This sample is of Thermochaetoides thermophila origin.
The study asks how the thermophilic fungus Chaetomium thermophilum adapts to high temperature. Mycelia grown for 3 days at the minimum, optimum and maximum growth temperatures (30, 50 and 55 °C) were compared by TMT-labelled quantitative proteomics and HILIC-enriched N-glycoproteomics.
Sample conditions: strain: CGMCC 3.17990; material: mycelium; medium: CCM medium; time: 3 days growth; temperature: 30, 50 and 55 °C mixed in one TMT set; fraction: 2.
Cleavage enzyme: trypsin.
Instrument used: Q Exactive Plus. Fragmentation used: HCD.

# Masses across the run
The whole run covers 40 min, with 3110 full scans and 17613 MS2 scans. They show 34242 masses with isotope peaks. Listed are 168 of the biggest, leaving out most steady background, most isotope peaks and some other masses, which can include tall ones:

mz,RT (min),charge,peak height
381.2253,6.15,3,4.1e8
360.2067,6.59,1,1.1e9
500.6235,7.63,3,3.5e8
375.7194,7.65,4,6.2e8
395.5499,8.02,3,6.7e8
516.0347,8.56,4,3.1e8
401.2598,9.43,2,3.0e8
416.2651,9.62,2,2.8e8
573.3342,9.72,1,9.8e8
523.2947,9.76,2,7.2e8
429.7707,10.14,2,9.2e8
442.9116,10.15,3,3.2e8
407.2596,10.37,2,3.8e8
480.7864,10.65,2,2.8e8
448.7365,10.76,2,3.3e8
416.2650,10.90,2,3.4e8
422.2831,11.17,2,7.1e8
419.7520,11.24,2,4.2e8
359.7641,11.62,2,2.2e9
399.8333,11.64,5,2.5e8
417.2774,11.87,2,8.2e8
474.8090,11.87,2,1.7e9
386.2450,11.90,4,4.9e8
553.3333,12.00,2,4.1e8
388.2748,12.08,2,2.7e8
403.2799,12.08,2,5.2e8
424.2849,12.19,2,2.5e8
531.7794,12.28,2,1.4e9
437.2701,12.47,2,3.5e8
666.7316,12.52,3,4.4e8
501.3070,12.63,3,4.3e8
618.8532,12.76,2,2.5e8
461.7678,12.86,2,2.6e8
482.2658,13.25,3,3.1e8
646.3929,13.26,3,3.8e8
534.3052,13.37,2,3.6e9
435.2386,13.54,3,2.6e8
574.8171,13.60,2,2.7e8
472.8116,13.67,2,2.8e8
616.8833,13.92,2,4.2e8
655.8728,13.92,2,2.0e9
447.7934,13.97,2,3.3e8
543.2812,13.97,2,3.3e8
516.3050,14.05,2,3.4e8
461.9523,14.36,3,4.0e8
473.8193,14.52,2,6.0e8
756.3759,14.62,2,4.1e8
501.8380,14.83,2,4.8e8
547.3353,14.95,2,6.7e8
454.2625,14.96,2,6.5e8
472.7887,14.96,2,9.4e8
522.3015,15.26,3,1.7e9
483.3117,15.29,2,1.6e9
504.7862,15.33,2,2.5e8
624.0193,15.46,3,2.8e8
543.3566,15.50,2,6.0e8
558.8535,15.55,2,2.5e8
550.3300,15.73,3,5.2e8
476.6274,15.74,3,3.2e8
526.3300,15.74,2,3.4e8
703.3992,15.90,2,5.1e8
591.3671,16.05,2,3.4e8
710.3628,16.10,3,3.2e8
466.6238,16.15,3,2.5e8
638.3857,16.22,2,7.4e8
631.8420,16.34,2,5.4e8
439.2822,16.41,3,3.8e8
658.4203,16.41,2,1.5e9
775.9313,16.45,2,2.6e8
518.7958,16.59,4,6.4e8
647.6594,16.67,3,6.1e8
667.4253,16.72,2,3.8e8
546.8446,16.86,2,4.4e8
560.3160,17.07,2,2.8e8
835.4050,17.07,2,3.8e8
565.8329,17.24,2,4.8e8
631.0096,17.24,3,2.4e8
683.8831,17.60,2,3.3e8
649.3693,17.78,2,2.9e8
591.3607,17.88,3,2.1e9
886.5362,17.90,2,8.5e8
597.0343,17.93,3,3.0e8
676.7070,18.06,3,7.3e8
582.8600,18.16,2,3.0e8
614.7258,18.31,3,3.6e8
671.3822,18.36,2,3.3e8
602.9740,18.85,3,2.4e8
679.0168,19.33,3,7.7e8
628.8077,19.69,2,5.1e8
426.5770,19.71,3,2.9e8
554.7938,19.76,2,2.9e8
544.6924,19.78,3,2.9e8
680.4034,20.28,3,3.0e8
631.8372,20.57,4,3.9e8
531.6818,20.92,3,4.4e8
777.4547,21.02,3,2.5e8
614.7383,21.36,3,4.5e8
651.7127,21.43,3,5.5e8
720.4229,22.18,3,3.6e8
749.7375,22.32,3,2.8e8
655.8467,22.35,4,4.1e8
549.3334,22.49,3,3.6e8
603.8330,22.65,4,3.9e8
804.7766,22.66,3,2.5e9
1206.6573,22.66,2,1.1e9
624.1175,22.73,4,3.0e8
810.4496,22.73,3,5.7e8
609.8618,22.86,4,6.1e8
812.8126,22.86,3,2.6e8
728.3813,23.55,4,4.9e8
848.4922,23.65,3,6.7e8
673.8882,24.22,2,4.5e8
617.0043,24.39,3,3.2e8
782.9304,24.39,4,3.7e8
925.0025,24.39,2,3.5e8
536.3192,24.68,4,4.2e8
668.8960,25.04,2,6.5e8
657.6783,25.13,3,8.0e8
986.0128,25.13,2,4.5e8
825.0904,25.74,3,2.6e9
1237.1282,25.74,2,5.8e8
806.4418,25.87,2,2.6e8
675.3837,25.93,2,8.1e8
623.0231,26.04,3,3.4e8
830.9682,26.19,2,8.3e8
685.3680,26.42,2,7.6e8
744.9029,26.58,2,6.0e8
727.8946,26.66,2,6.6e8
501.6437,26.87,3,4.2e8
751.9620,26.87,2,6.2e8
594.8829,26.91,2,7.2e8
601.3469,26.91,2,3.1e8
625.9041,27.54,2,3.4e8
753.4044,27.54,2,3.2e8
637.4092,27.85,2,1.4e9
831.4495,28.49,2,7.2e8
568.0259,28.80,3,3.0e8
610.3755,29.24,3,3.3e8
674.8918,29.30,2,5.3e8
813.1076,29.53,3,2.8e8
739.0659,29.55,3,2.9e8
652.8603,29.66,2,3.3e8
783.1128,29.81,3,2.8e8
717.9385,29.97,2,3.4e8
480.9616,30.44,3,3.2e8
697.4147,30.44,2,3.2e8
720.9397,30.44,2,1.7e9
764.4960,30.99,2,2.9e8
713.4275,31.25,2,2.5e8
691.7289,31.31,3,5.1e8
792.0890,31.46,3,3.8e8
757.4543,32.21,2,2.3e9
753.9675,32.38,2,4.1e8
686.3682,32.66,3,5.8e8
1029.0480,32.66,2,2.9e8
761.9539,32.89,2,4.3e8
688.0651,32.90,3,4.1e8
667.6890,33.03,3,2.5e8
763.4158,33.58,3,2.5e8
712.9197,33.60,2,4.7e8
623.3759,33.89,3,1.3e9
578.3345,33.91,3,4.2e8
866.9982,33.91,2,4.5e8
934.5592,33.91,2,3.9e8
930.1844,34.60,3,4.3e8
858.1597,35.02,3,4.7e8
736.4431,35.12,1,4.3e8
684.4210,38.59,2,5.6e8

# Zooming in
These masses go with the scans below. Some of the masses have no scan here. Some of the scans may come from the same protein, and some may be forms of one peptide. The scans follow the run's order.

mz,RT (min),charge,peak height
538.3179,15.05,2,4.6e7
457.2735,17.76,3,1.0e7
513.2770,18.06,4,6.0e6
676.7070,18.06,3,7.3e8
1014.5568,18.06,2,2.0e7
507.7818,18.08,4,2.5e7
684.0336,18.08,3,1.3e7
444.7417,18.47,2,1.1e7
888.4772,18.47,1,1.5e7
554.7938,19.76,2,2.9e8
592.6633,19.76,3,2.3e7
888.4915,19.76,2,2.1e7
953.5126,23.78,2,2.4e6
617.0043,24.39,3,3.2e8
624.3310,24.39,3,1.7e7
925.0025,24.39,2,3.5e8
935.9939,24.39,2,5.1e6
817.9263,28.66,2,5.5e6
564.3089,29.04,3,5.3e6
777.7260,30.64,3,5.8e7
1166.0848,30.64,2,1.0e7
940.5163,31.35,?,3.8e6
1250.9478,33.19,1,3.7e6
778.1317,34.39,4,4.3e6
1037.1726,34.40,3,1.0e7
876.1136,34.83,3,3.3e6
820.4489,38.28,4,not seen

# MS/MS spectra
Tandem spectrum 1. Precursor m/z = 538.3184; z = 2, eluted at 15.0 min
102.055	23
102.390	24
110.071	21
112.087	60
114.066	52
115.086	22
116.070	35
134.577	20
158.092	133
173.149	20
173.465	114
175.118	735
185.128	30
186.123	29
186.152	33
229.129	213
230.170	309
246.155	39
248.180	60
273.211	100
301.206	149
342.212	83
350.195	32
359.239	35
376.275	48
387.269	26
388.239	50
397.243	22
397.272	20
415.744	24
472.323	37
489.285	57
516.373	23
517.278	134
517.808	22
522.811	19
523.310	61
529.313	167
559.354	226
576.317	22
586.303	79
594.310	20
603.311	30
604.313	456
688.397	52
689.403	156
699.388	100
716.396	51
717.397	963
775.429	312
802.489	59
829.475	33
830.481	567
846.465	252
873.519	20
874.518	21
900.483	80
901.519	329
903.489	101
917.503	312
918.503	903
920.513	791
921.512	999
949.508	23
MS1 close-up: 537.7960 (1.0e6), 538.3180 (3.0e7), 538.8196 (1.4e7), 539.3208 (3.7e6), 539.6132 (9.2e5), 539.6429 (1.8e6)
Best match: (+229.16)-ASESLLAR (prob. 0.99)
Assignments: 175.12 (y1 +R), 246.16 (y2 +A), 359.24 (y3 +L), 472.32 (y4 +L), 559.35 (y5 +S), 688.40 (y6 +E), 775.43 (y7 +S), 301.21 (b1 +(+229.16)-A), 388.24 (b2 +S), 517.28 (b3 +E), 604.31 (b4 +S), 717.40 (b5 +L), 830.48 (b6 +L), 901.52 (b7 +A), 158.09 (y1-NH3), 229.13 (y2-NH3), 342.21 (y3-NH3), 586.30 (b4-H2O), 699.39 (b5-H2O), 273.21 (a1), 489.29 (a3), 576.32 (a4), 689.40 (a5), 802.49 (a6), 873.52 (a7), 529.31 (parent-H2O++), 185.13 (int LA), 102.06 (immonium E), 112.09 (immonium R-NH3), 230.17 (tag ion), 874.52 (a7 iso1)

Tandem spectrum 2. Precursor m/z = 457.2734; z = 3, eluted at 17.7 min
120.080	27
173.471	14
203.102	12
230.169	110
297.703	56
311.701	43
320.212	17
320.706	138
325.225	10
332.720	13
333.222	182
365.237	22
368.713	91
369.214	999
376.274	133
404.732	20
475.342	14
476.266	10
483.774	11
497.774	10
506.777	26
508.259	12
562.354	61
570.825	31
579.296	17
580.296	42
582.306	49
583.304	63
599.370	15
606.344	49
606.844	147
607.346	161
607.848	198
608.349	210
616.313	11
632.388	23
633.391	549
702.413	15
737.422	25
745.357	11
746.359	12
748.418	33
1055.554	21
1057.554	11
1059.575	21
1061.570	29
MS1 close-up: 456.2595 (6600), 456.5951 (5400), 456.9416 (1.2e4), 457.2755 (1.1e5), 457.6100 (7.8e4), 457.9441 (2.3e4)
Best match: no peptide assigned

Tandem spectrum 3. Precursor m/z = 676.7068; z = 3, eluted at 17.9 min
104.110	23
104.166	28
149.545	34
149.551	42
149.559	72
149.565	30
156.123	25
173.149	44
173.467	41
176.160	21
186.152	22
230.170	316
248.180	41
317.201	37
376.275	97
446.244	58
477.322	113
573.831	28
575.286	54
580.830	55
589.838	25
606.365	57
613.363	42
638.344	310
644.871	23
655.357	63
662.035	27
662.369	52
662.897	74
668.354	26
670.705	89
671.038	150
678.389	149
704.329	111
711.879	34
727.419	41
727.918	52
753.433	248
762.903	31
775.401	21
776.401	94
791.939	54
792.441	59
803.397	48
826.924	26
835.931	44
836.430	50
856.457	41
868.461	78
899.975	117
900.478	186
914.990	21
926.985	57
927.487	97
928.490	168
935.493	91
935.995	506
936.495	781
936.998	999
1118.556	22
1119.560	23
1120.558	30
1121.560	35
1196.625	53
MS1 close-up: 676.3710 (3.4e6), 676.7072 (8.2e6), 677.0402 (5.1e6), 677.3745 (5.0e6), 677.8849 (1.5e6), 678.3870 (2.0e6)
Best match: (+229.16)-SEEEVK(+229.16)DFETK(+229.16) (prob. 0.99)
Assignments: 376.28 (y1 +K(+229.16)), 477.32 (y2 +T), 606.37 (y3 +E), 753.43 (y4 +F), 868.46 (y5 +D), 613.36 (y6++ +K(+229.16)), 662.90 (y7++ +V), 727.42 (y8++ +E), 791.94 (y9++ +E), 856.46 (y10++ +E), 317.20 (b1 +(+229.16)-S), 446.24 (b2 +E), 575.29 (b3 +E), 704.33 (b4 +E), 803.40 (b5 +V), 580.83 (b6++ +K(+229.16)), 638.34 (b7++ +D), 711.88 (b8++ +F), 776.40 (b9++ +E), 826.92 (b10++ +T), 775.40 (a5), 670.71 (parent-H2O+++), 671.04 (parent-NH3+++), 230.17 (tag ion), 727.92 (y8++ iso1), 792.44 (y9++ iso1)

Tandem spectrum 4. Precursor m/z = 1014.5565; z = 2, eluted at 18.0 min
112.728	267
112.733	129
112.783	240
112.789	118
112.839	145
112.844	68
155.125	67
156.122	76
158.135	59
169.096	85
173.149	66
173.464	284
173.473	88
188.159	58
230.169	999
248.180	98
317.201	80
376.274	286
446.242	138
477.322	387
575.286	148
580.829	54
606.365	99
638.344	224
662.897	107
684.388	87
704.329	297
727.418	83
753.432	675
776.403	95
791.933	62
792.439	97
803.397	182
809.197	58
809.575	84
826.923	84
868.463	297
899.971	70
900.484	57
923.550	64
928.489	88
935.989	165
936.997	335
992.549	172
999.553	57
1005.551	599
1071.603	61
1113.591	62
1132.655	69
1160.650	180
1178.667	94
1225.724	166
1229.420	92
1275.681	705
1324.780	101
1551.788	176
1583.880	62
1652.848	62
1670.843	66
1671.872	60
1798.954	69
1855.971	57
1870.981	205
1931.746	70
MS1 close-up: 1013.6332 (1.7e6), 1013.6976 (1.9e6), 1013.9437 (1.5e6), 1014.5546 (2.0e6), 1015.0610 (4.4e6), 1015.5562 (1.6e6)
Same neutral mass as scan 3, in a different charge state and at about the same time. Recurring here: that scan's y1, y2, y3, y4, y5, y7++, y8++ and y9++.
Best match: (+229.16)-SEEEVK(+229.16)DFETK(+229.16) (prob. 0.99)
Assignments: 376.27 (y1 +K(+229.16)), 477.32 (y2 +T), 606.37 (y3 +E), 753.43 (y4 +F), 868.46 (y5 +D), 1225.72 (y6 +K(+229.16)), 1324.78 (y7 +V), 662.90 (y7++), 727.42 (y8++ +E), 791.93 (y9++ +E), 317.20 (b1 +(+229.16)-S), 446.24 (b2 +E), 575.29 (b3 +E), 704.33 (b4 +E), 803.40 (b5 +V), 1160.65 (b6 +K(+229.16)), 580.83 (b6++), 1275.68 (b7 +D), 638.34 (b7++), 1551.79 (b9 +FE), 776.40 (b9++), 1652.85 (b10 +T), 826.92 (b10++), 1132.66 (a6), 1005.55 (parent-H2O++), 230.17 (tag ion), 792.44 (y9++ iso1)

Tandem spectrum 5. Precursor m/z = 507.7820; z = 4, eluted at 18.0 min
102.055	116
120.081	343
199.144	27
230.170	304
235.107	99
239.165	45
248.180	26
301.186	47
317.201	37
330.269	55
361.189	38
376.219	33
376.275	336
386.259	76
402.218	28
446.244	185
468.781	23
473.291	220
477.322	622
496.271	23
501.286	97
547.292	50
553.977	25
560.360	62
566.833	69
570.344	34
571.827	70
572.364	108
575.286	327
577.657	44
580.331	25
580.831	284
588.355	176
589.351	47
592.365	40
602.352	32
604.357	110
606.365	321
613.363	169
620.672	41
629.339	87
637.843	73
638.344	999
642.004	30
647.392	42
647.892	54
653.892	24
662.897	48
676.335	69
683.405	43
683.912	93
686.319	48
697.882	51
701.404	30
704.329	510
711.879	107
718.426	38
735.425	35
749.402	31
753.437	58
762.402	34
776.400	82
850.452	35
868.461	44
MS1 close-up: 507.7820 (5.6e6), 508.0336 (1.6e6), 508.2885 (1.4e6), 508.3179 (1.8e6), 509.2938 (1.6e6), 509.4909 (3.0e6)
The same neutral mass as scan 3, in a different charge state and at about the same time. Shared peaks include that scan's b9++, y1, y2, y3, y4, y5, y6++ and y7++.
Best match: (+229.16)-SEEEVK(+229.16)DFETK(+229.16) (prob. 0.99)
Assignments: 376.28 (y1 +K(+229.16)), 477.32 (y2 +T), 239.17 (y2++), 606.37 (y3 +E), 753.44 (y4 +F), 868.46 (y5 +D), 613.36 (y6++ +K(+229.16)), 662.90 (y7++ +V), 317.20 (b1 +(+229.16)-S), 446.24 (b2 +E), 575.29 (b3 +E), 704.33 (b4 +E), 580.83 (b6++ +VK(+229.16)), 638.34 (b7++ +D), 711.88 (b8++ +F), 776.40 (b9++ +E), 588.36 (y3-H2O), 735.43 (y4-H2O), 850.45 (y5-H2O), 604.36 (y6-H2O++), 653.89 (y7-H2O++), 686.32 (b4-H2O), 571.83 (b6-H2O++), 629.34 (b7-H2O++), 547.29 (a3), 676.34 (a4), 473.29 (int K(+229.16)D), 572.36 (int VK(+229.16)D), 701.40 (int EVK(+229.16)D), 749.40 (int K(+229.16)DFE), 102.06 (immonium E), 120.08 (immonium F), 230.17 (tag ion)

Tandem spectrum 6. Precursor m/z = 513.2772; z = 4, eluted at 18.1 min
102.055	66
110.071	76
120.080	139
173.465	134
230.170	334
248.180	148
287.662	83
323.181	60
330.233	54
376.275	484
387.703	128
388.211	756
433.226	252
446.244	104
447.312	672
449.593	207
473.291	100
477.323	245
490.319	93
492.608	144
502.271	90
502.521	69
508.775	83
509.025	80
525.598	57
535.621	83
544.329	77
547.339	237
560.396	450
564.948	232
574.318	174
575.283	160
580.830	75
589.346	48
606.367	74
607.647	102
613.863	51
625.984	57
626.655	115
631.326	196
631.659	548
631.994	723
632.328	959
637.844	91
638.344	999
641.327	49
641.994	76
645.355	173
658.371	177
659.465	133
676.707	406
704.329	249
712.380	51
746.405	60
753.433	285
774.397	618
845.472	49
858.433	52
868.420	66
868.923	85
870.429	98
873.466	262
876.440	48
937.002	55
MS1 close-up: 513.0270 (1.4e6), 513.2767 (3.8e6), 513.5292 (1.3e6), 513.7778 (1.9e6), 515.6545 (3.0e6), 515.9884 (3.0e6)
Relative to scan 5, this peptide measures about 21.98 Da heavier. The peaks in common include that scan's b2, b3, b4, b6++, b7++, y1 and y2.
Best match: (+229.16)-SEEEVK(+229.16)DFETK(+229.16), carrying a sodium ion in place of a proton (+21.982 Da) at an undetermined site (prob. 0.90)
Assignments: 376.28 (y1 +K(+229.16)), 477.32 (y2 +T), 388.21 (y4++ +FE(+21.98)), 449.59 (y7+++ +VK(+229.16)D), 492.61 (y8+++ +E), 535.62 (y9+++ +E), 446.24 (b2 +(+229.16)-SE), 575.28 (b3 +E), 704.33 (b4 +E), 580.83 (b6++ +VK(+229.16)), 638.34 (b7++ +D), 508.78 (parent-H2O++++), 509.03 (parent-NH3++++), 102.06 (immonium E), 120.08 (immonium F), 230.17 (tag ion)

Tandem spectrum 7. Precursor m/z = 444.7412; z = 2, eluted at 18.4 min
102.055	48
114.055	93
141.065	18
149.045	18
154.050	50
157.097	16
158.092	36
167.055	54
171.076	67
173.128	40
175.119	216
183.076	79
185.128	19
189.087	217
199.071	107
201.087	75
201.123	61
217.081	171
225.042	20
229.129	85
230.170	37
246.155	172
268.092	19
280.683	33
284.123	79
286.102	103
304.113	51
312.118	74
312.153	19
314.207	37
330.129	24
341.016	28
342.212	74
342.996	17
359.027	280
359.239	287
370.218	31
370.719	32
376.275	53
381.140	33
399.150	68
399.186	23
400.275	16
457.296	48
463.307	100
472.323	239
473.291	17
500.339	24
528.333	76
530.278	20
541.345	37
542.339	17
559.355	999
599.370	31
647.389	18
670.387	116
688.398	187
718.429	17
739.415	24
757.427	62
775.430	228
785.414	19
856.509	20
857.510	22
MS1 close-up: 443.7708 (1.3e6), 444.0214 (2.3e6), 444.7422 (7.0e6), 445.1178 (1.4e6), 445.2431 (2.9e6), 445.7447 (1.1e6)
Against scan 1, this peptide measures about 187.15 Da lighter. Shared peaks include scan 1's y1, y2, y3, y4, y5, y6 and y7. Shifted by that mass: scan 1's b1 to 114.06, b2 to 201.09, b3 to 330.13.
Best match: (+42.01)-ASESLLAR (prob. 0.99)
Assignments: 175.12 (y1 +R), 246.16 (y2 +A), 359.24 (y3 +L), 472.32 (y4 +L), 559.36 (y5 +S), 688.40 (y6 +E), 775.43 (y7 +S), 114.06 (b1 +(+42.01)-A), 201.09 (b2 +S), 330.13 (b3 +E), 158.09 (y1-NH3), 229.13 (y2-NH3), 342.21 (y3-NH3), 541.35 (y5-H2O), 670.39 (y6-H2O), 183.08 (b2-H2O), 312.12 (b3-H2O), 399.15 (b4-H2O), 173.13 (int SL-CO), 185.13 (int LA), 189.09 (int SE-CO), 199.07 (int SE-H2O), 201.12 (int SL), 217.08 (int SE), 286.10 (int SES-H2O), 304.11 (int SES), 314.21 (int SLL), 102.06 (immonium E)
Likely also present: (+229.16)-VAGAATGVVVASPSK(+229.16)/4 at m/z 443.77, with 376.28 (y1), 400.28 (b2), 457.30 (b3), 463.31 (y2), 528.33 (b4), 599.37 (b5), 647.39 (y4), 718.43 (y5), 856.51 (b8)

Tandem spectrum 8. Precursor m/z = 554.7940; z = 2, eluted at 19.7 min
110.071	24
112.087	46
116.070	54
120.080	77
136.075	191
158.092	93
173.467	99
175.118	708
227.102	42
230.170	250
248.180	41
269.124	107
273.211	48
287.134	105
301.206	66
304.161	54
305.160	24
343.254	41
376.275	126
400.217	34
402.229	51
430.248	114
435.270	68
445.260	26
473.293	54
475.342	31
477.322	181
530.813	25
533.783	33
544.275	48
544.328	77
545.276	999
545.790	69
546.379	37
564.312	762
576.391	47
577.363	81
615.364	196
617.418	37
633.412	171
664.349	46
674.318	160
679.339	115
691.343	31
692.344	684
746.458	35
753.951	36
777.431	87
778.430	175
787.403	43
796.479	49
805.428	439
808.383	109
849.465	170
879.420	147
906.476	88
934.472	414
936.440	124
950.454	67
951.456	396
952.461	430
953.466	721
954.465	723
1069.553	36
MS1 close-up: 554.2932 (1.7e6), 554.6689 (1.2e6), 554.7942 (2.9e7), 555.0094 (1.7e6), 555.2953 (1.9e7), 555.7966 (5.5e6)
Best match: (+229.16)-AEDFLER (prob. 0.99)
Assignments: 175.12 (y1 +R), 304.16 (y2 +E), 564.31 (y4 +FL), 679.34 (y5 +D), 808.38 (y6 +E), 301.21 (b1 +(+229.16)-A), 430.25 (b2 +E), 545.28 (b3 +D), 692.34 (b4 +F), 805.43 (b5 +L), 934.47 (b6 +E), 158.09 (y1-NH3), 287.13 (y2-NH3), 400.22 (y3-NH3), 273.21 (a1), 664.35 (a4), 777.43 (a5), 906.48 (a6), 545.79 (parent-H2O++), 112.09 (immonium R-NH3), 120.08 (immonium F), 230.17 (tag ion)

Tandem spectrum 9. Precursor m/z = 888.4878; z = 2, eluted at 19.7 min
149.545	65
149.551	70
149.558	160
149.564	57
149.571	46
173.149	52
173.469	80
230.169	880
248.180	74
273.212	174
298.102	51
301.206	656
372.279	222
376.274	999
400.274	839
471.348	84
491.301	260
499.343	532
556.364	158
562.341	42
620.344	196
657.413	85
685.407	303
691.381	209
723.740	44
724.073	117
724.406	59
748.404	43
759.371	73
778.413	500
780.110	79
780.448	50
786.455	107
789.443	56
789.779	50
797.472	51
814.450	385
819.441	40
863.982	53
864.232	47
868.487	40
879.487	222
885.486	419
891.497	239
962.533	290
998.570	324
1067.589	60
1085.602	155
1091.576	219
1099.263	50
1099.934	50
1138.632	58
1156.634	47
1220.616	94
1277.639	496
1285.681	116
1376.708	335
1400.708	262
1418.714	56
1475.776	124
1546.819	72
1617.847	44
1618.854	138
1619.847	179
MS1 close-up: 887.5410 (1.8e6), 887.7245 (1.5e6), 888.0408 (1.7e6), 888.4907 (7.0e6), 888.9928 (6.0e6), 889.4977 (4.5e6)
Best match: (+229.16)-AVVGEEALSAEDK(+229.16) (prob. 0.99)
Assignments: 376.27 (y1 +K(+229.16)), 491.30 (y2 +D), 620.34 (y3 +E), 691.38 (y4 +A), 778.41 (y5 +S), 891.50 (y6 +L), 962.53 (y7 +A), 1091.58 (y8 +E), 1220.62 (y9 +E), 1277.64 (y10 +G), 1376.71 (y11 +V), 1475.78 (y12 +V), 301.21 (b1 +(+229.16)-A), 400.27 (b2 +V), 499.34 (b3 +V), 556.36 (b4 +G), 685.41 (b5 +E), 814.45 (b6 +E), 885.49 (b7 +A), 998.57 (b8 +L), 1085.60 (b9 +S), 1156.63 (b10 +A), 1285.68 (b11 +E), 1400.71 (b12 +D), 1067.59 (b9-H2O), 1138.63 (b10-H2O), 273.21 (a1), 372.28 (a2), 471.35 (a3), 657.41 (a5), 786.46 (a6), 879.49 (parent-H2O++), 230.17 (tag ion)

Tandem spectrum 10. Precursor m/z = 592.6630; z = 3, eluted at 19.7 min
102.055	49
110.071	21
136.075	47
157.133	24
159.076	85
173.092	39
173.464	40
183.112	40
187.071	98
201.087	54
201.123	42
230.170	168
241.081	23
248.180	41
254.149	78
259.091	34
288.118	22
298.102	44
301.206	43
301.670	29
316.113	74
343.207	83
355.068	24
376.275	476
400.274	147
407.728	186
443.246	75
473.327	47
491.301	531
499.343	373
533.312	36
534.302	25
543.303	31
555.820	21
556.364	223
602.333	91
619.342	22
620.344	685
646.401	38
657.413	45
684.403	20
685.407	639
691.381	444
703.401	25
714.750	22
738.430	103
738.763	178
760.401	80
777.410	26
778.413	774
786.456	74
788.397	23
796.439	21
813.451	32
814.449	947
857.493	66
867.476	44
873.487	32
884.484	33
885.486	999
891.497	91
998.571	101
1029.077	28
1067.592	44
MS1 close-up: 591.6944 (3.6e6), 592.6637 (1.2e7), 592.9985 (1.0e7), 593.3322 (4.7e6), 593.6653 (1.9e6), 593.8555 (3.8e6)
Same neutral mass as scan 9, at another charge and at about the same time. The peaks in common include that scan's b7, b8, y1, y2, y3, y4, y5 and y6.
Best match: (+229.16)-AVVGEEALSAEDK(+229.16) (prob. 0.99)
Assignments: 376.28 (y1 +K(+229.16)), 491.30 (y2 +D), 620.34 (y3 +E), 691.38 (y4 +A), 778.41 (y5 +S), 891.50 (y6 +L), 301.21 (b1 +(+229.16)-A), 400.27 (b2 +V), 499.34 (b3 +V), 556.36 (b4 +G), 685.41 (b5 +E), 814.45 (b6 +E), 885.49 (b7 +A), 998.57 (b8 +L), 602.33 (y3-H2O), 301.67 (y3-H2O++), 760.40 (y5-H2O), 873.49 (y6-H2O), 796.44 (b6-H2O), 867.48 (b7-H2O), 1067.59 (b9-H2O), 657.41 (a5), 786.46 (a6), 857.49 (a7), 159.08 (int SA), 173.09 (int EA-CO), 183.11 (int LS-H2O), 187.07 (int GE), 201.09 (int EA), 201.12 (int LS), 241.08 (int EE-H2O), 259.09 (int EE), 288.12 (int SAE), 298.10 (int GEE-H2O), 316.11 (int GEE), 102.06 (immonium E), 230.17 (tag ion)

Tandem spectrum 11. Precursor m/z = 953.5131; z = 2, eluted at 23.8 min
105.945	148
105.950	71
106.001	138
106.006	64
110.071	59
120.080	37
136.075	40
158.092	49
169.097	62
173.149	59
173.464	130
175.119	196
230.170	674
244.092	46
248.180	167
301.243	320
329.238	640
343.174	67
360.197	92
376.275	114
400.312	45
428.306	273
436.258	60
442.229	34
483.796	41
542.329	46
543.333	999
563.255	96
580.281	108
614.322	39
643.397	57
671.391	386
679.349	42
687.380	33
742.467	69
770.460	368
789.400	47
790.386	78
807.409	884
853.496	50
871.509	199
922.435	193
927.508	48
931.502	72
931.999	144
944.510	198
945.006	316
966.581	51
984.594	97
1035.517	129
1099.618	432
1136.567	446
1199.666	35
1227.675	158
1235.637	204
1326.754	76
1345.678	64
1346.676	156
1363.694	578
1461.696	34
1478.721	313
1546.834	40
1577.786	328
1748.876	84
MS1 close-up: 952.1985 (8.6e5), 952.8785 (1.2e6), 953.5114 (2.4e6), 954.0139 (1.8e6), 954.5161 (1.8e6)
Best match: unidentified

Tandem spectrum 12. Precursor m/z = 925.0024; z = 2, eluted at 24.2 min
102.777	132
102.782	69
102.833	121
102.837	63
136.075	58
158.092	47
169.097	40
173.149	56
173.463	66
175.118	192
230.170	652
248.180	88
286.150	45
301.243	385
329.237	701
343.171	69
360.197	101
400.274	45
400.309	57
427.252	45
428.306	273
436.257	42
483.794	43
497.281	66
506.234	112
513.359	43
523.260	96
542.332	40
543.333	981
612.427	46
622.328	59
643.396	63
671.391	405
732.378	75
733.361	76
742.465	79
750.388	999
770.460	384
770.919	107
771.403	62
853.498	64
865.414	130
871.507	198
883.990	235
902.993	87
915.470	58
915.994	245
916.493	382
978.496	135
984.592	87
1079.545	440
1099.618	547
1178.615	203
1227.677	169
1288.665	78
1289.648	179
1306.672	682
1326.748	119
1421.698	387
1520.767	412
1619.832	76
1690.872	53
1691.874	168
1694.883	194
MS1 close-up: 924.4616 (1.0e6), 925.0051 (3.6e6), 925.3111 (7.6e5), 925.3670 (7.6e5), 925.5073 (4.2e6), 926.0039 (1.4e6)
Best match: (+229.16)-VVDQVTLDQVYGGAR (prob. 0.99)
Assignments: 175.12 (y1 +R), 360.20 (y4 +GGA), 523.26 (y5 +Y), 622.33 (y6 +V), 750.39 (y7 +Q), 865.41 (y8 +D), 978.50 (y9 +L), 1079.55 (y10 +T), 1178.62 (y11 +V), 1306.67 (y12 +Q), 1421.70 (y13 +D), 1520.77 (y14 +V), 329.24 (b1 +(+229.16)-V), 428.31 (b2 +V), 543.33 (b3 +D), 671.39 (b4 +Q), 770.46 (b5 +V), 871.51 (b6 +T), 984.59 (b7 +L), 1099.62 (b8 +D), 1227.68 (b9 +Q), 1326.75 (b10 +V), 158.09 (y1-NH3), 286.15 (y3-NH3), 343.17 (y4-NH3), 506.23 (y5-NH3), 733.36 (y7-NH3), 1288.67 (y12-H2O), 1289.65 (y12-NH3), 853.50 (b6-H2O), 301.24 (a1), 400.31 (a2), 643.40 (a4), 742.47 (a5), 915.99 (parent-H2O++), 916.49 (parent-NH3++), 136.08 (immonium Y), 230.17 (tag ion)

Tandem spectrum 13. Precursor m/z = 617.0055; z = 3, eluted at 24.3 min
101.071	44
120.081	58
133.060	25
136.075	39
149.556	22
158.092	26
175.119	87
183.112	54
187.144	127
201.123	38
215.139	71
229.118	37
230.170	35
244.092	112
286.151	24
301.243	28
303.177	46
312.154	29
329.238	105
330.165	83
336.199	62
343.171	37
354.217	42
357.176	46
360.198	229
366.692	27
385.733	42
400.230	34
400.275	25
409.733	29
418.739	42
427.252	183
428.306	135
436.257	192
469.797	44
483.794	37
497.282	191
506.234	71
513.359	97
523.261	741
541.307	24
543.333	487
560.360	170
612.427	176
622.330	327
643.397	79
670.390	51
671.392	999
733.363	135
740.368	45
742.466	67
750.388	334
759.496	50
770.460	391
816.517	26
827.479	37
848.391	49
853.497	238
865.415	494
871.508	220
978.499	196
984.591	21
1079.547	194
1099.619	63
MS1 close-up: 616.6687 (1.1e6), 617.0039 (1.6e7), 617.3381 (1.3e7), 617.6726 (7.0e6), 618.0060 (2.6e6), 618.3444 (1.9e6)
Same neutral mass as scan 12, in a different charge state and at about the same time. Recurring here: that scan's y1, y4, y5, y6, y7, y8, y9 and y10.
Best match: (+229.16)-VVDQVTLDQVYGGAR (prob. 0.99)
Assignments: 175.12 (y1 +R), 303.18 (y3 +GA), 360.20 (y4 +G), 523.26 (y5 +Y), 622.33 (y6 +V), 750.39 (y7 +Q), 865.42 (y8 +D), 978.50 (y9 +L), 1079.55 (y10 +T), 329.24 (b1 +(+229.16)-V), 428.31 (b2 +V), 543.33 (b3 +D), 671.39 (b4 +Q), 770.46 (b5 +V), 871.51 (b6 +T), 984.59 (b7 +L), 1099.62 (b8 +D), 158.09 (y1-NH3), 286.15 (y3-NH3), 343.17 (y4-NH3), 506.23 (y5-NH3), 733.36 (y7-NH3), 848.39 (y8-NH3), 853.50 (b6-H2O), 301.24 (a1), 643.40 (a4), 742.47 (a5), 183.11 (int VT-H2O), 187.14 (int TL-CO), 201.12 (int VT), 215.14 (int TL), 229.12 (int LD), 244.09 (int DQ), 312.15 (int TLD-H2O), 330.17 (int TLD), 357.18 (int LDQ), 101.07 (immonium Q), 136.08 (immonium Y), 230.17 (tag ion)

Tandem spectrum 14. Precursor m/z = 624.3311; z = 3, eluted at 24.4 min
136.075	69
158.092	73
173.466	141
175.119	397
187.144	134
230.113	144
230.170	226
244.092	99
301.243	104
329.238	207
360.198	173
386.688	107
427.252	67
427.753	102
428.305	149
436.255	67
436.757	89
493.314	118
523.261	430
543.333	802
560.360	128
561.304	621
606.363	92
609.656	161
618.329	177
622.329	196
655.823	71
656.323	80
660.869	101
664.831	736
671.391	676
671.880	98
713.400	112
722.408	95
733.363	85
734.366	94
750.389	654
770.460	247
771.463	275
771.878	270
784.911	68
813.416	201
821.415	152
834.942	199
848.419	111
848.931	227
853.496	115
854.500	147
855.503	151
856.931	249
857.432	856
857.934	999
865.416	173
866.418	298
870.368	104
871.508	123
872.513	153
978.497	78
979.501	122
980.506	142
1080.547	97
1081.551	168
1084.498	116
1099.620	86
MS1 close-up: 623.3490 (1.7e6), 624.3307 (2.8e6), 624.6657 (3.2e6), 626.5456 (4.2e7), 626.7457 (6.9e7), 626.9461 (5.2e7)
Compared with scan 13, the neutral mass is about 21.98 Da heavier. Shared peaks include scan 13's b4, b5, b6, y1, y4, y5, y6 and y7.
Best match: (+229.16)-VVDQVTLDQVYGGAR with a sodium ion in place of a proton (+21.982 Da) (unlocalised) (prob. 0.90)
Assignments: 175.12 (y1 +R), 360.20 (y4 +GGA), 523.26 (y5 +Y), 622.33 (y6 +V), 750.39 (y7 +Q), 664.83 (y12++), 771.88 (y14++ +VD), 329.24 (b1 +(+229.16)-V), 428.31 (b2 +V), 543.33 (b3 +D), 671.39 (b4 +Q), 770.46 (b5 +V), 871.51 (b6 +T), 158.09 (y1-NH3), 733.36 (y7-NH3), 870.37 (y8-NH3), 1084.50 (y10-NH3), 655.82 (y12-H2O++), 656.32 (y12-NH3++), 853.50 (b6-H2O), 301.24 (a1), 618.33 (parent-H2O+++), 244.09 (int DQ), 136.08 (immonium Y), 230.17 (tag ion)

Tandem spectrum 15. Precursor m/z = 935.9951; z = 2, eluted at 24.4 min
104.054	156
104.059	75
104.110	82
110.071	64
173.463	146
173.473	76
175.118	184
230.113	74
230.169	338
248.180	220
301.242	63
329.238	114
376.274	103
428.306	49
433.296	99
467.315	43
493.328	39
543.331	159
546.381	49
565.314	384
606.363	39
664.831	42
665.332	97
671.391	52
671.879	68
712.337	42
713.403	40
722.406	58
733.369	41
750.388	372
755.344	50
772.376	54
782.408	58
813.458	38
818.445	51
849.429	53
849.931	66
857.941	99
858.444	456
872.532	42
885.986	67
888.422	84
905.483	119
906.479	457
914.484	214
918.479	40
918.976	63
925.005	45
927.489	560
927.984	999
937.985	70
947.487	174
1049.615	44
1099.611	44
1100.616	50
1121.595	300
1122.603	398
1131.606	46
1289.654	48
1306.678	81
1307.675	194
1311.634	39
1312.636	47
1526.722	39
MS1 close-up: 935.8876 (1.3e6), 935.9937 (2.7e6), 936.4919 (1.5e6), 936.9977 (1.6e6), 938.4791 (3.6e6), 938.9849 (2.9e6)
Best match: (+229.16)-VVDQVTLDQVYGGAR and a sodium ion in place of a proton (+21.982 Da), position not fixed by the fragments (prob. 0.35)
Assignments: 175.12 (y1 +R), 750.39 (y7), 1306.68 (y12), 329.24 (b1 +(+229.16)-V), 428.31 (b2 +V), 565.31 (b3 +D(+21.98)), 1121.60 (b8), 1289.65 (y12-NH3), 301.24 (a1), 230.17 (tag ion), 1122.60 (b8 iso1)

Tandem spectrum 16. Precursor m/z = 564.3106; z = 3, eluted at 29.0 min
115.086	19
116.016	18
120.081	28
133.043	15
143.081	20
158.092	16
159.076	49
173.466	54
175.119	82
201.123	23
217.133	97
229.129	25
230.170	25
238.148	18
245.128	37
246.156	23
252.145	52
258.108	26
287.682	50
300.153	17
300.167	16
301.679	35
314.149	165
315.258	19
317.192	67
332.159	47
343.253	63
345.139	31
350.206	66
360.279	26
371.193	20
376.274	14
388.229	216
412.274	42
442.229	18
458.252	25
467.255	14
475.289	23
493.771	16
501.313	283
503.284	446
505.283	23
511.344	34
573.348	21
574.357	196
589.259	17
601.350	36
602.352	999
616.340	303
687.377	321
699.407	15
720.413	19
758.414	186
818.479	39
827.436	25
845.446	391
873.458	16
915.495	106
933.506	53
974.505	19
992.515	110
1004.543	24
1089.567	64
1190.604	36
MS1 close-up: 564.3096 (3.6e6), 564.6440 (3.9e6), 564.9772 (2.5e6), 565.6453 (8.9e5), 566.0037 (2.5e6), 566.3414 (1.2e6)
Best match: (+229.16)-IC(+57.02)VPFSAADIAAAR (prob. 0.99)
Assignments: 175.12 (y1 +R), 246.16 (y2 +A), 317.19 (y3 +A), 388.23 (y4 +A), 501.31 (y5 +I), 616.34 (y6 +D), 687.38 (y7 +A), 758.41 (y8 +A), 845.45 (y9 +S), 992.52 (y10 +F), 1089.57 (y11 +P), 343.25 (b1 +(+229.16)-I), 503.28 (b2 +C(+57.02)), 602.35 (b3 +V), 699.41 (b4 +P), 933.51 (b6 +FS), 1004.54 (b7 +A), 1190.60 (b9 +AD), 158.09 (y1-NH3), 229.13 (y2-NH3), 300.17 (y3-NH3), 371.19 (y8-NH3++), 827.44 (y9-H2O), 974.51 (y10-H2O), 915.50 (b6-H2O), 315.26 (a1), 475.29 (a2), 574.36 (a3), 115.09 (int AA-CO), 143.08 (int AA), 159.08 (int SA), 217.13 (int PF-CO), 245.13 (int PF), 258.11 (int AAD), 300.15 (int ADI), 314.15 (int PFS-H2O), 332.16 (int PFS), 345.14 (int SAAD), 589.26 (int PFSAAD), 120.08 (immonium F), 133.04 (immonium C(cam)), 230.17 (tag ion)

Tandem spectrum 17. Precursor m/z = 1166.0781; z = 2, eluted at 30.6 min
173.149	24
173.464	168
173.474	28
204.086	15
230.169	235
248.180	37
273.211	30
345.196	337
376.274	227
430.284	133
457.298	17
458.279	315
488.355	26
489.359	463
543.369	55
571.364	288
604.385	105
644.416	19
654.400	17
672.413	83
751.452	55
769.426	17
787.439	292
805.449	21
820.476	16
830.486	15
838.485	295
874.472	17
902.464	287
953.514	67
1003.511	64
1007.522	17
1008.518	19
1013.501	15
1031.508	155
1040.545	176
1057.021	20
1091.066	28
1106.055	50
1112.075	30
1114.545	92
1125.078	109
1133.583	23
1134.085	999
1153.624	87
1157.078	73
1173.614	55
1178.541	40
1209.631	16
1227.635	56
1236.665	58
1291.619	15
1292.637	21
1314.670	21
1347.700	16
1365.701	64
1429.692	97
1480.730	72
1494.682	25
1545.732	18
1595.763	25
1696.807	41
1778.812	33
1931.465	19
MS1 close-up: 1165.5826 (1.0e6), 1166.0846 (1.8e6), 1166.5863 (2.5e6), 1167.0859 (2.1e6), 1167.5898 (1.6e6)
Best match: (+229.16)-DIITDDEM(+15.99)ISDSFDLK(+229.16) (prob. 0.90)
Assignments: 376.27 (y1 +K(+229.16)), 489.36 (y2 +L), 604.39 (y3 +D), 751.45 (y4 +F), 838.49 (y5 +S), 953.51 (y6 +D), 1040.55 (y7 +S), 1153.62 (y8 +I), 1429.69 (y10 +EM(+15.99)), 345.20 (b1 +(+229.16)-D), 458.28 (b2 +I), 571.36 (b3 +I), 672.41 (b4 +T), 787.44 (b5 +D), 902.46 (b6 +D), 1031.51 (b7 +E), 1178.54 (b8 +M(+15.99)), 1291.62 (b9 +I), 820.48 (y5-H2O), 1236.67 (y9-CH4SO), 1365.70 (y10-CH4SO), 1480.73 (y11-CH4SO), 1595.76 (y12-CH4SO), 1696.81 (y13-CH4SO), 654.40 (b4-H2O), 769.43 (b5-H2O), 1013.50 (b7-H2O), 1114.55 (b8-CH4SO), 1227.64 (b9-CH4SO), 1778.81 (b14-CH4SO), 430.28 (a2), 543.37 (a3), 644.42 (a4), 874.47 (a6), 1003.51 (a7), 1134.09 (parent-CH4SO++), 1157.08 (parent-H2O++), 230.17 (tag ion)

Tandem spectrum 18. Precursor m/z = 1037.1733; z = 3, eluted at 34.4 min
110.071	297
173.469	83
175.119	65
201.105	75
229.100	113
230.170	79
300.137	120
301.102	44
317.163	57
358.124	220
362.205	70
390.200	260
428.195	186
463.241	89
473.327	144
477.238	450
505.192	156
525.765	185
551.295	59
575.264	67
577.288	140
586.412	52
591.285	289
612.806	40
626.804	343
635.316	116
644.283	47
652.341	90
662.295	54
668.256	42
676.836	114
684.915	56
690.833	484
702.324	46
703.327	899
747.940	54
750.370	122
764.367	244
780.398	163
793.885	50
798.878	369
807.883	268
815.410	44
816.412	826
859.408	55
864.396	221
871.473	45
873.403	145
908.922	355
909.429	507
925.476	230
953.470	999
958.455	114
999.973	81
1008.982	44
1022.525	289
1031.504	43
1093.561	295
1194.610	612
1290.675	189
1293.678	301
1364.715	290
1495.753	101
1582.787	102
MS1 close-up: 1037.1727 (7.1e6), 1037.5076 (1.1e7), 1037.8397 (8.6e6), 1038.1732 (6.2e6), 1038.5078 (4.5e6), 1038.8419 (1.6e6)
Best match: (+229.16)-C(+57.02)PTDLHPMAQFSMAVTALEQTSAFAR (prob. 0.99)
Assignments: 175.12 (y1 +R), 551.30 (y5), 652.34 (y6 +T), 780.40 (y7 +Q), 1022.53 (y9 +LE), 1093.56 (y10 +A), 1194.61 (y11 +T), 1293.68 (y12 +V), 1364.72 (y13 +A), 1495.75 (y14 +M), 1582.79 (y15 +S), 390.20 (b1 +(+229.16)-C(+57.02)), 703.33 (b4 +PTD), 816.41 (b5 +L), 953.47 (b6 +H), 477.24 (b6++), 525.77 (b7++ +P), 591.29 (b8++ +M), 626.80 (b9++ +A), 690.83 (b10++ +Q), 764.37 (b11++ +F), 807.88 (b12++ +S), 873.40 (b13++ +M), 908.92 (b14++ +A), 958.46 (b15++ +V), 1008.98 (b16++ +T), 635.32 (y6-NH3), 798.88 (b12-H2O++), 864.40 (b13-H2O++), 999.97 (b16-H2O++), 362.21 (a1), 925.48 (a6), 1031.50 (parent-NH3+++), 201.11 (int PM-CO), 229.10 (int PM), 300.14 (int PMA), 428.20 (int PMAQ), 575.26 (int PMAQF), 662.30 (int PMAQFS), 110.07 (immonium H), 230.17 (tag ion), 909.43 (b14++ iso1)

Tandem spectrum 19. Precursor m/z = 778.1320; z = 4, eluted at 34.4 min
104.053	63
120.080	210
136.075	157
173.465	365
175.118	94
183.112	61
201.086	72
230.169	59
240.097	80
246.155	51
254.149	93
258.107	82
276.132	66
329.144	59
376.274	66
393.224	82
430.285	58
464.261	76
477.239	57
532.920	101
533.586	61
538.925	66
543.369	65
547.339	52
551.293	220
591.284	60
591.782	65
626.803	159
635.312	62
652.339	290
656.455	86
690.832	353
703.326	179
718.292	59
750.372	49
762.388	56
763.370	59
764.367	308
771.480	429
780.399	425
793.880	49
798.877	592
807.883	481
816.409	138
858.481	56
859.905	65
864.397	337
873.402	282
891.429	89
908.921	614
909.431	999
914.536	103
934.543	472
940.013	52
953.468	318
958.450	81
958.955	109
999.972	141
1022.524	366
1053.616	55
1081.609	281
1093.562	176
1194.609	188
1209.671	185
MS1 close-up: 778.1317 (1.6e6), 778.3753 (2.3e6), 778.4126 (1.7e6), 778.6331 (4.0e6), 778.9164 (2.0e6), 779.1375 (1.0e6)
The same neutral mass as scan 18, in a different charge state and at about the same time. Recurring here: that scan's b15++, y1, y5, y6, y7, y9, y10 and y11.
Best match: (+229.16)-C(+57.02)PTDLHPMAQFSMAVTALEQTSAFAR (prob. 0.99)
Assignments: 175.12 (y1 +R), 246.16 (y2 +A), 393.22 (y3 +F), 464.26 (y4 +A), 551.29 (y5 +S), 652.34 (y6 +T), 780.40 (y7 +Q), 1022.52 (y9 +LE), 1093.56 (y10 +A), 1194.61 (y11 +T), 703.33 (b4), 816.41 (b5 +L), 953.47 (b6 +H), 477.24 (b6++), 591.28 (b8++ +PM), 626.80 (b9++ +A), 690.83 (b10++ +Q), 764.37 (b11++ +F), 807.88 (b12++ +S), 873.40 (b13++ +M), 908.92 (b14++ +A), 958.45 (b15++ +V), 635.31 (y6-NH3), 762.39 (y7-H2O), 763.37 (y7-NH3), 891.43 (y8-H2O), 798.88 (b12-H2O++), 864.40 (b13-H2O++), 999.97 (b16-H2O++), 240.10 (int EQ-H2O), 258.11 (int EQ), 276.13 (int QF), 104.05 (immonium M), 120.08 (immonium F), 230.17 (tag ion), 591.78 (b8++ iso1), 909.43 (b14++ iso1), 958.96 (b15++ iso1)

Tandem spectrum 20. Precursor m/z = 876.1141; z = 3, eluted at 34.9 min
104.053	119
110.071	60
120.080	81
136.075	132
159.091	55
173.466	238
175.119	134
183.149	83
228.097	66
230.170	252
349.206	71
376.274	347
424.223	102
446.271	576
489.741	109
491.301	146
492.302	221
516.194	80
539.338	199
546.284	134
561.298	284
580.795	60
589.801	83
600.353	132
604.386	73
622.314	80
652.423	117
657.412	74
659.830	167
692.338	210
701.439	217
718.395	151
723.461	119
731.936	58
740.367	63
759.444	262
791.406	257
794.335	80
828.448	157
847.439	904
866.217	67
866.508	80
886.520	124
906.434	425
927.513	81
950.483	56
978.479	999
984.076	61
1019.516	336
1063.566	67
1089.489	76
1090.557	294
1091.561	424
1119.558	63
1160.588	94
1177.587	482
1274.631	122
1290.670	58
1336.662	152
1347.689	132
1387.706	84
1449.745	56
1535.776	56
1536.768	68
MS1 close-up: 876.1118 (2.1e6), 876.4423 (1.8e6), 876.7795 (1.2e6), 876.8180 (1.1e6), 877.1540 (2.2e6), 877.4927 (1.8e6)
Best match: (+229.16)-VYPEEMISTGISAIDVMN(+0.98)SIAR (prob. 0.90)
Assignments: 175.12 (y1 +R), 446.27 (y4 +SIA), 561.30 (y5 +N(+0.98)), 692.34 (y6 +M), 791.41 (y7 +V), 906.43 (y8 +D), 1019.52 (y9 +I), 1090.56 (y10 +A), 1177.59 (y11 +S), 1290.67 (y12 +I), 1347.69 (y13 +G), 1535.78 (y15 +ST), 492.30 (b2 +(+229.16)-VY), 718.40 (b4 +PE), 847.44 (b5 +E), 978.48 (b6 +M), 1091.56 (b7 +I), 1336.66 (b10 +STG), 1449.75 (b11 +I), 1536.77 (b12 +S), 1160.59 (b8-H2O), 950.48 (a6), 1063.57 (a7), 104.05 (immonium M), 136.08 (immonium Y), 230.17 (tag ion)

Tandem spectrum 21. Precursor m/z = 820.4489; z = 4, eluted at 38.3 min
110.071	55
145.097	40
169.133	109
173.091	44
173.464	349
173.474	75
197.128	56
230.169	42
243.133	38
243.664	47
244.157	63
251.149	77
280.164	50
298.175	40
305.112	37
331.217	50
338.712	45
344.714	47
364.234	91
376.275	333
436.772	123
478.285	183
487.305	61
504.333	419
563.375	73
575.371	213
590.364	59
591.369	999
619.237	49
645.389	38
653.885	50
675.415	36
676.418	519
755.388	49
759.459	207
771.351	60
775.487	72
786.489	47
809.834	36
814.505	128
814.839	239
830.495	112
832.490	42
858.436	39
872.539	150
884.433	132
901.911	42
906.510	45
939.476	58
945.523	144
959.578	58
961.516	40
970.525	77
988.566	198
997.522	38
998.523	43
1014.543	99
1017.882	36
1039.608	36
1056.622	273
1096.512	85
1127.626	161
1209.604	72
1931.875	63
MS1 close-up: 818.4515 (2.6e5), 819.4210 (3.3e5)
Best match: no confident match

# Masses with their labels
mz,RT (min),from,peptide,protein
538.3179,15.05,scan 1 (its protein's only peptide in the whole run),(+229.16)-ASESLLAR,NADH-cytochrome b5 reductase (G0S4G1) (rests on one peptide)
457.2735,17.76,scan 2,unassigned,-
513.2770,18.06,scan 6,"(+229.16)-SEEEVK(+229.16)DFETK(+229.16) plus a sodium ion in place of a proton (+21.982 Da), site not determined",Translationally-controlled tumor protein homolog (G0SHH3)
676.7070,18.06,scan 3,(+229.16)-SEEEVK(+229.16)DFETK(+229.16),Translationally-controlled tumor protein homolog (G0SHH3)
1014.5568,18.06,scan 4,(+229.16)-SEEEVK(+229.16)DFETK(+229.16),Translationally-controlled tumor protein homolog (G0SHH3)
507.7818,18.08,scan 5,(+229.16)-SEEEVK(+229.16)DFETK(+229.16),Translationally-controlled tumor protein homolog (G0SHH3)
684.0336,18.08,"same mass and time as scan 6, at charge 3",(+229.16)-SEEEVK(+229.16)DFETK(+229.16) with a sodium ion in place of a proton (+21.982 Da) (unlocalised),Translationally-controlled tumor protein homolog (G0SHH3)
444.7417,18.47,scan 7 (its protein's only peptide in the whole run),(+42.01)-ASESLLAR,NADH-cytochrome b5 reductase (G0S4G1) (rests on one peptide)
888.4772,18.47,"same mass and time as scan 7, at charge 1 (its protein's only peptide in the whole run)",(+42.01)-ASESLLAR,NADH-cytochrome b5 reductase (G0S4G1) (rests on one peptide)
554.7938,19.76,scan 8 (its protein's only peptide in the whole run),(+229.16)-AEDFLER,40S ribosomal protein s9-like protein (G0S0Z4) (rests on one peptide)
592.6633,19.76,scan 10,(+229.16)-AVVGEEALSAEDK(+229.16),Vacuolar proton pump subunit B (G0RY39)
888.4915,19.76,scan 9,(+229.16)-AVVGEEALSAEDK(+229.16),Vacuolar proton pump subunit B (G0RY39)
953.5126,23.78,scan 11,unassigned,-
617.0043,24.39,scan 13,(+229.16)-VVDQVTLDQVYGGAR,Citrate synthase (G0S029)
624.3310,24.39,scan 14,"(+229.16)-VVDQVTLDQVYGGAR plus a sodium ion in place of a proton (+21.982 Da), site not determined",Citrate synthase (G0S029)
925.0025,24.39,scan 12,(+229.16)-VVDQVTLDQVYGGAR,Citrate synthase (G0S029)
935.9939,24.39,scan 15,(+229.16)-VVDQVTLDQVYGGAR with a sodium ion in place of a proton (+21.982 Da) (unlocalised) (only a guess),"Citrate synthase (G0S029), if the peptide is right"
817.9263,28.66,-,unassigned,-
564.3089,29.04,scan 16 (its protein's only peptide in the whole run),(+229.16)-IC(+57.02)VPFSAADIAAAR,Uncharacterized protein (G0RXW3) (rests on one peptide)
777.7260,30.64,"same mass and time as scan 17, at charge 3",(+229.16)-DIITDDEM(+15.99)ISDSFDLK(+229.16),Translationally-controlled tumor protein homolog (G0SHH3)
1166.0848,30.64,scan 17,(+229.16)-DIITDDEM(+15.99)ISDSFDLK(+229.16),Translationally-controlled tumor protein homolog (G0SHH3)
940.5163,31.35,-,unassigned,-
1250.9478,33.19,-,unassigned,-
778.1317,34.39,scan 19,(+229.16)-C(+57.02)PTDLHPMAQFSMAVTALEQTSAFAR,Citrate synthase (G0S029)
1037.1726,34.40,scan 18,(+229.16)-C(+57.02)PTDLHPMAQFSMAVTALEQTSAFAR,Citrate synthase (G0S029)
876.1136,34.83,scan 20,(+229.16)-VYPEEMISTGISAIDVMN(+0.98)SIAR,Vacuolar proton pump subunit B (G0RY39)
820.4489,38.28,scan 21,unassigned,-

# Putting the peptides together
- Scans 3, 4, 5, 6 and 17: 2 peptides of Translationally-controlled tumor protein homolog (CTHT_0070020, G0SHH3, Chaetomium thermophilum). These scans cover residues 6-21 and 105-115 of its 170 residues.
- Scans 9, 10 and 20: 2 peptides of Vacuolar proton pump subunit B (CTHT_0005300, G0RY39, Chaetomium thermophilum). These scans cover residues 135-156 and 412-424 of its 510 residues.
- Scans 12, 13, 14, 18 and 19: 2 peptides of Citrate synthase (CTHT_0008530, G0S029, Chaetomium thermophilum). These scans cover residues 68-82 and 167-192 of its 473 residues. Scan 15 may belong here too.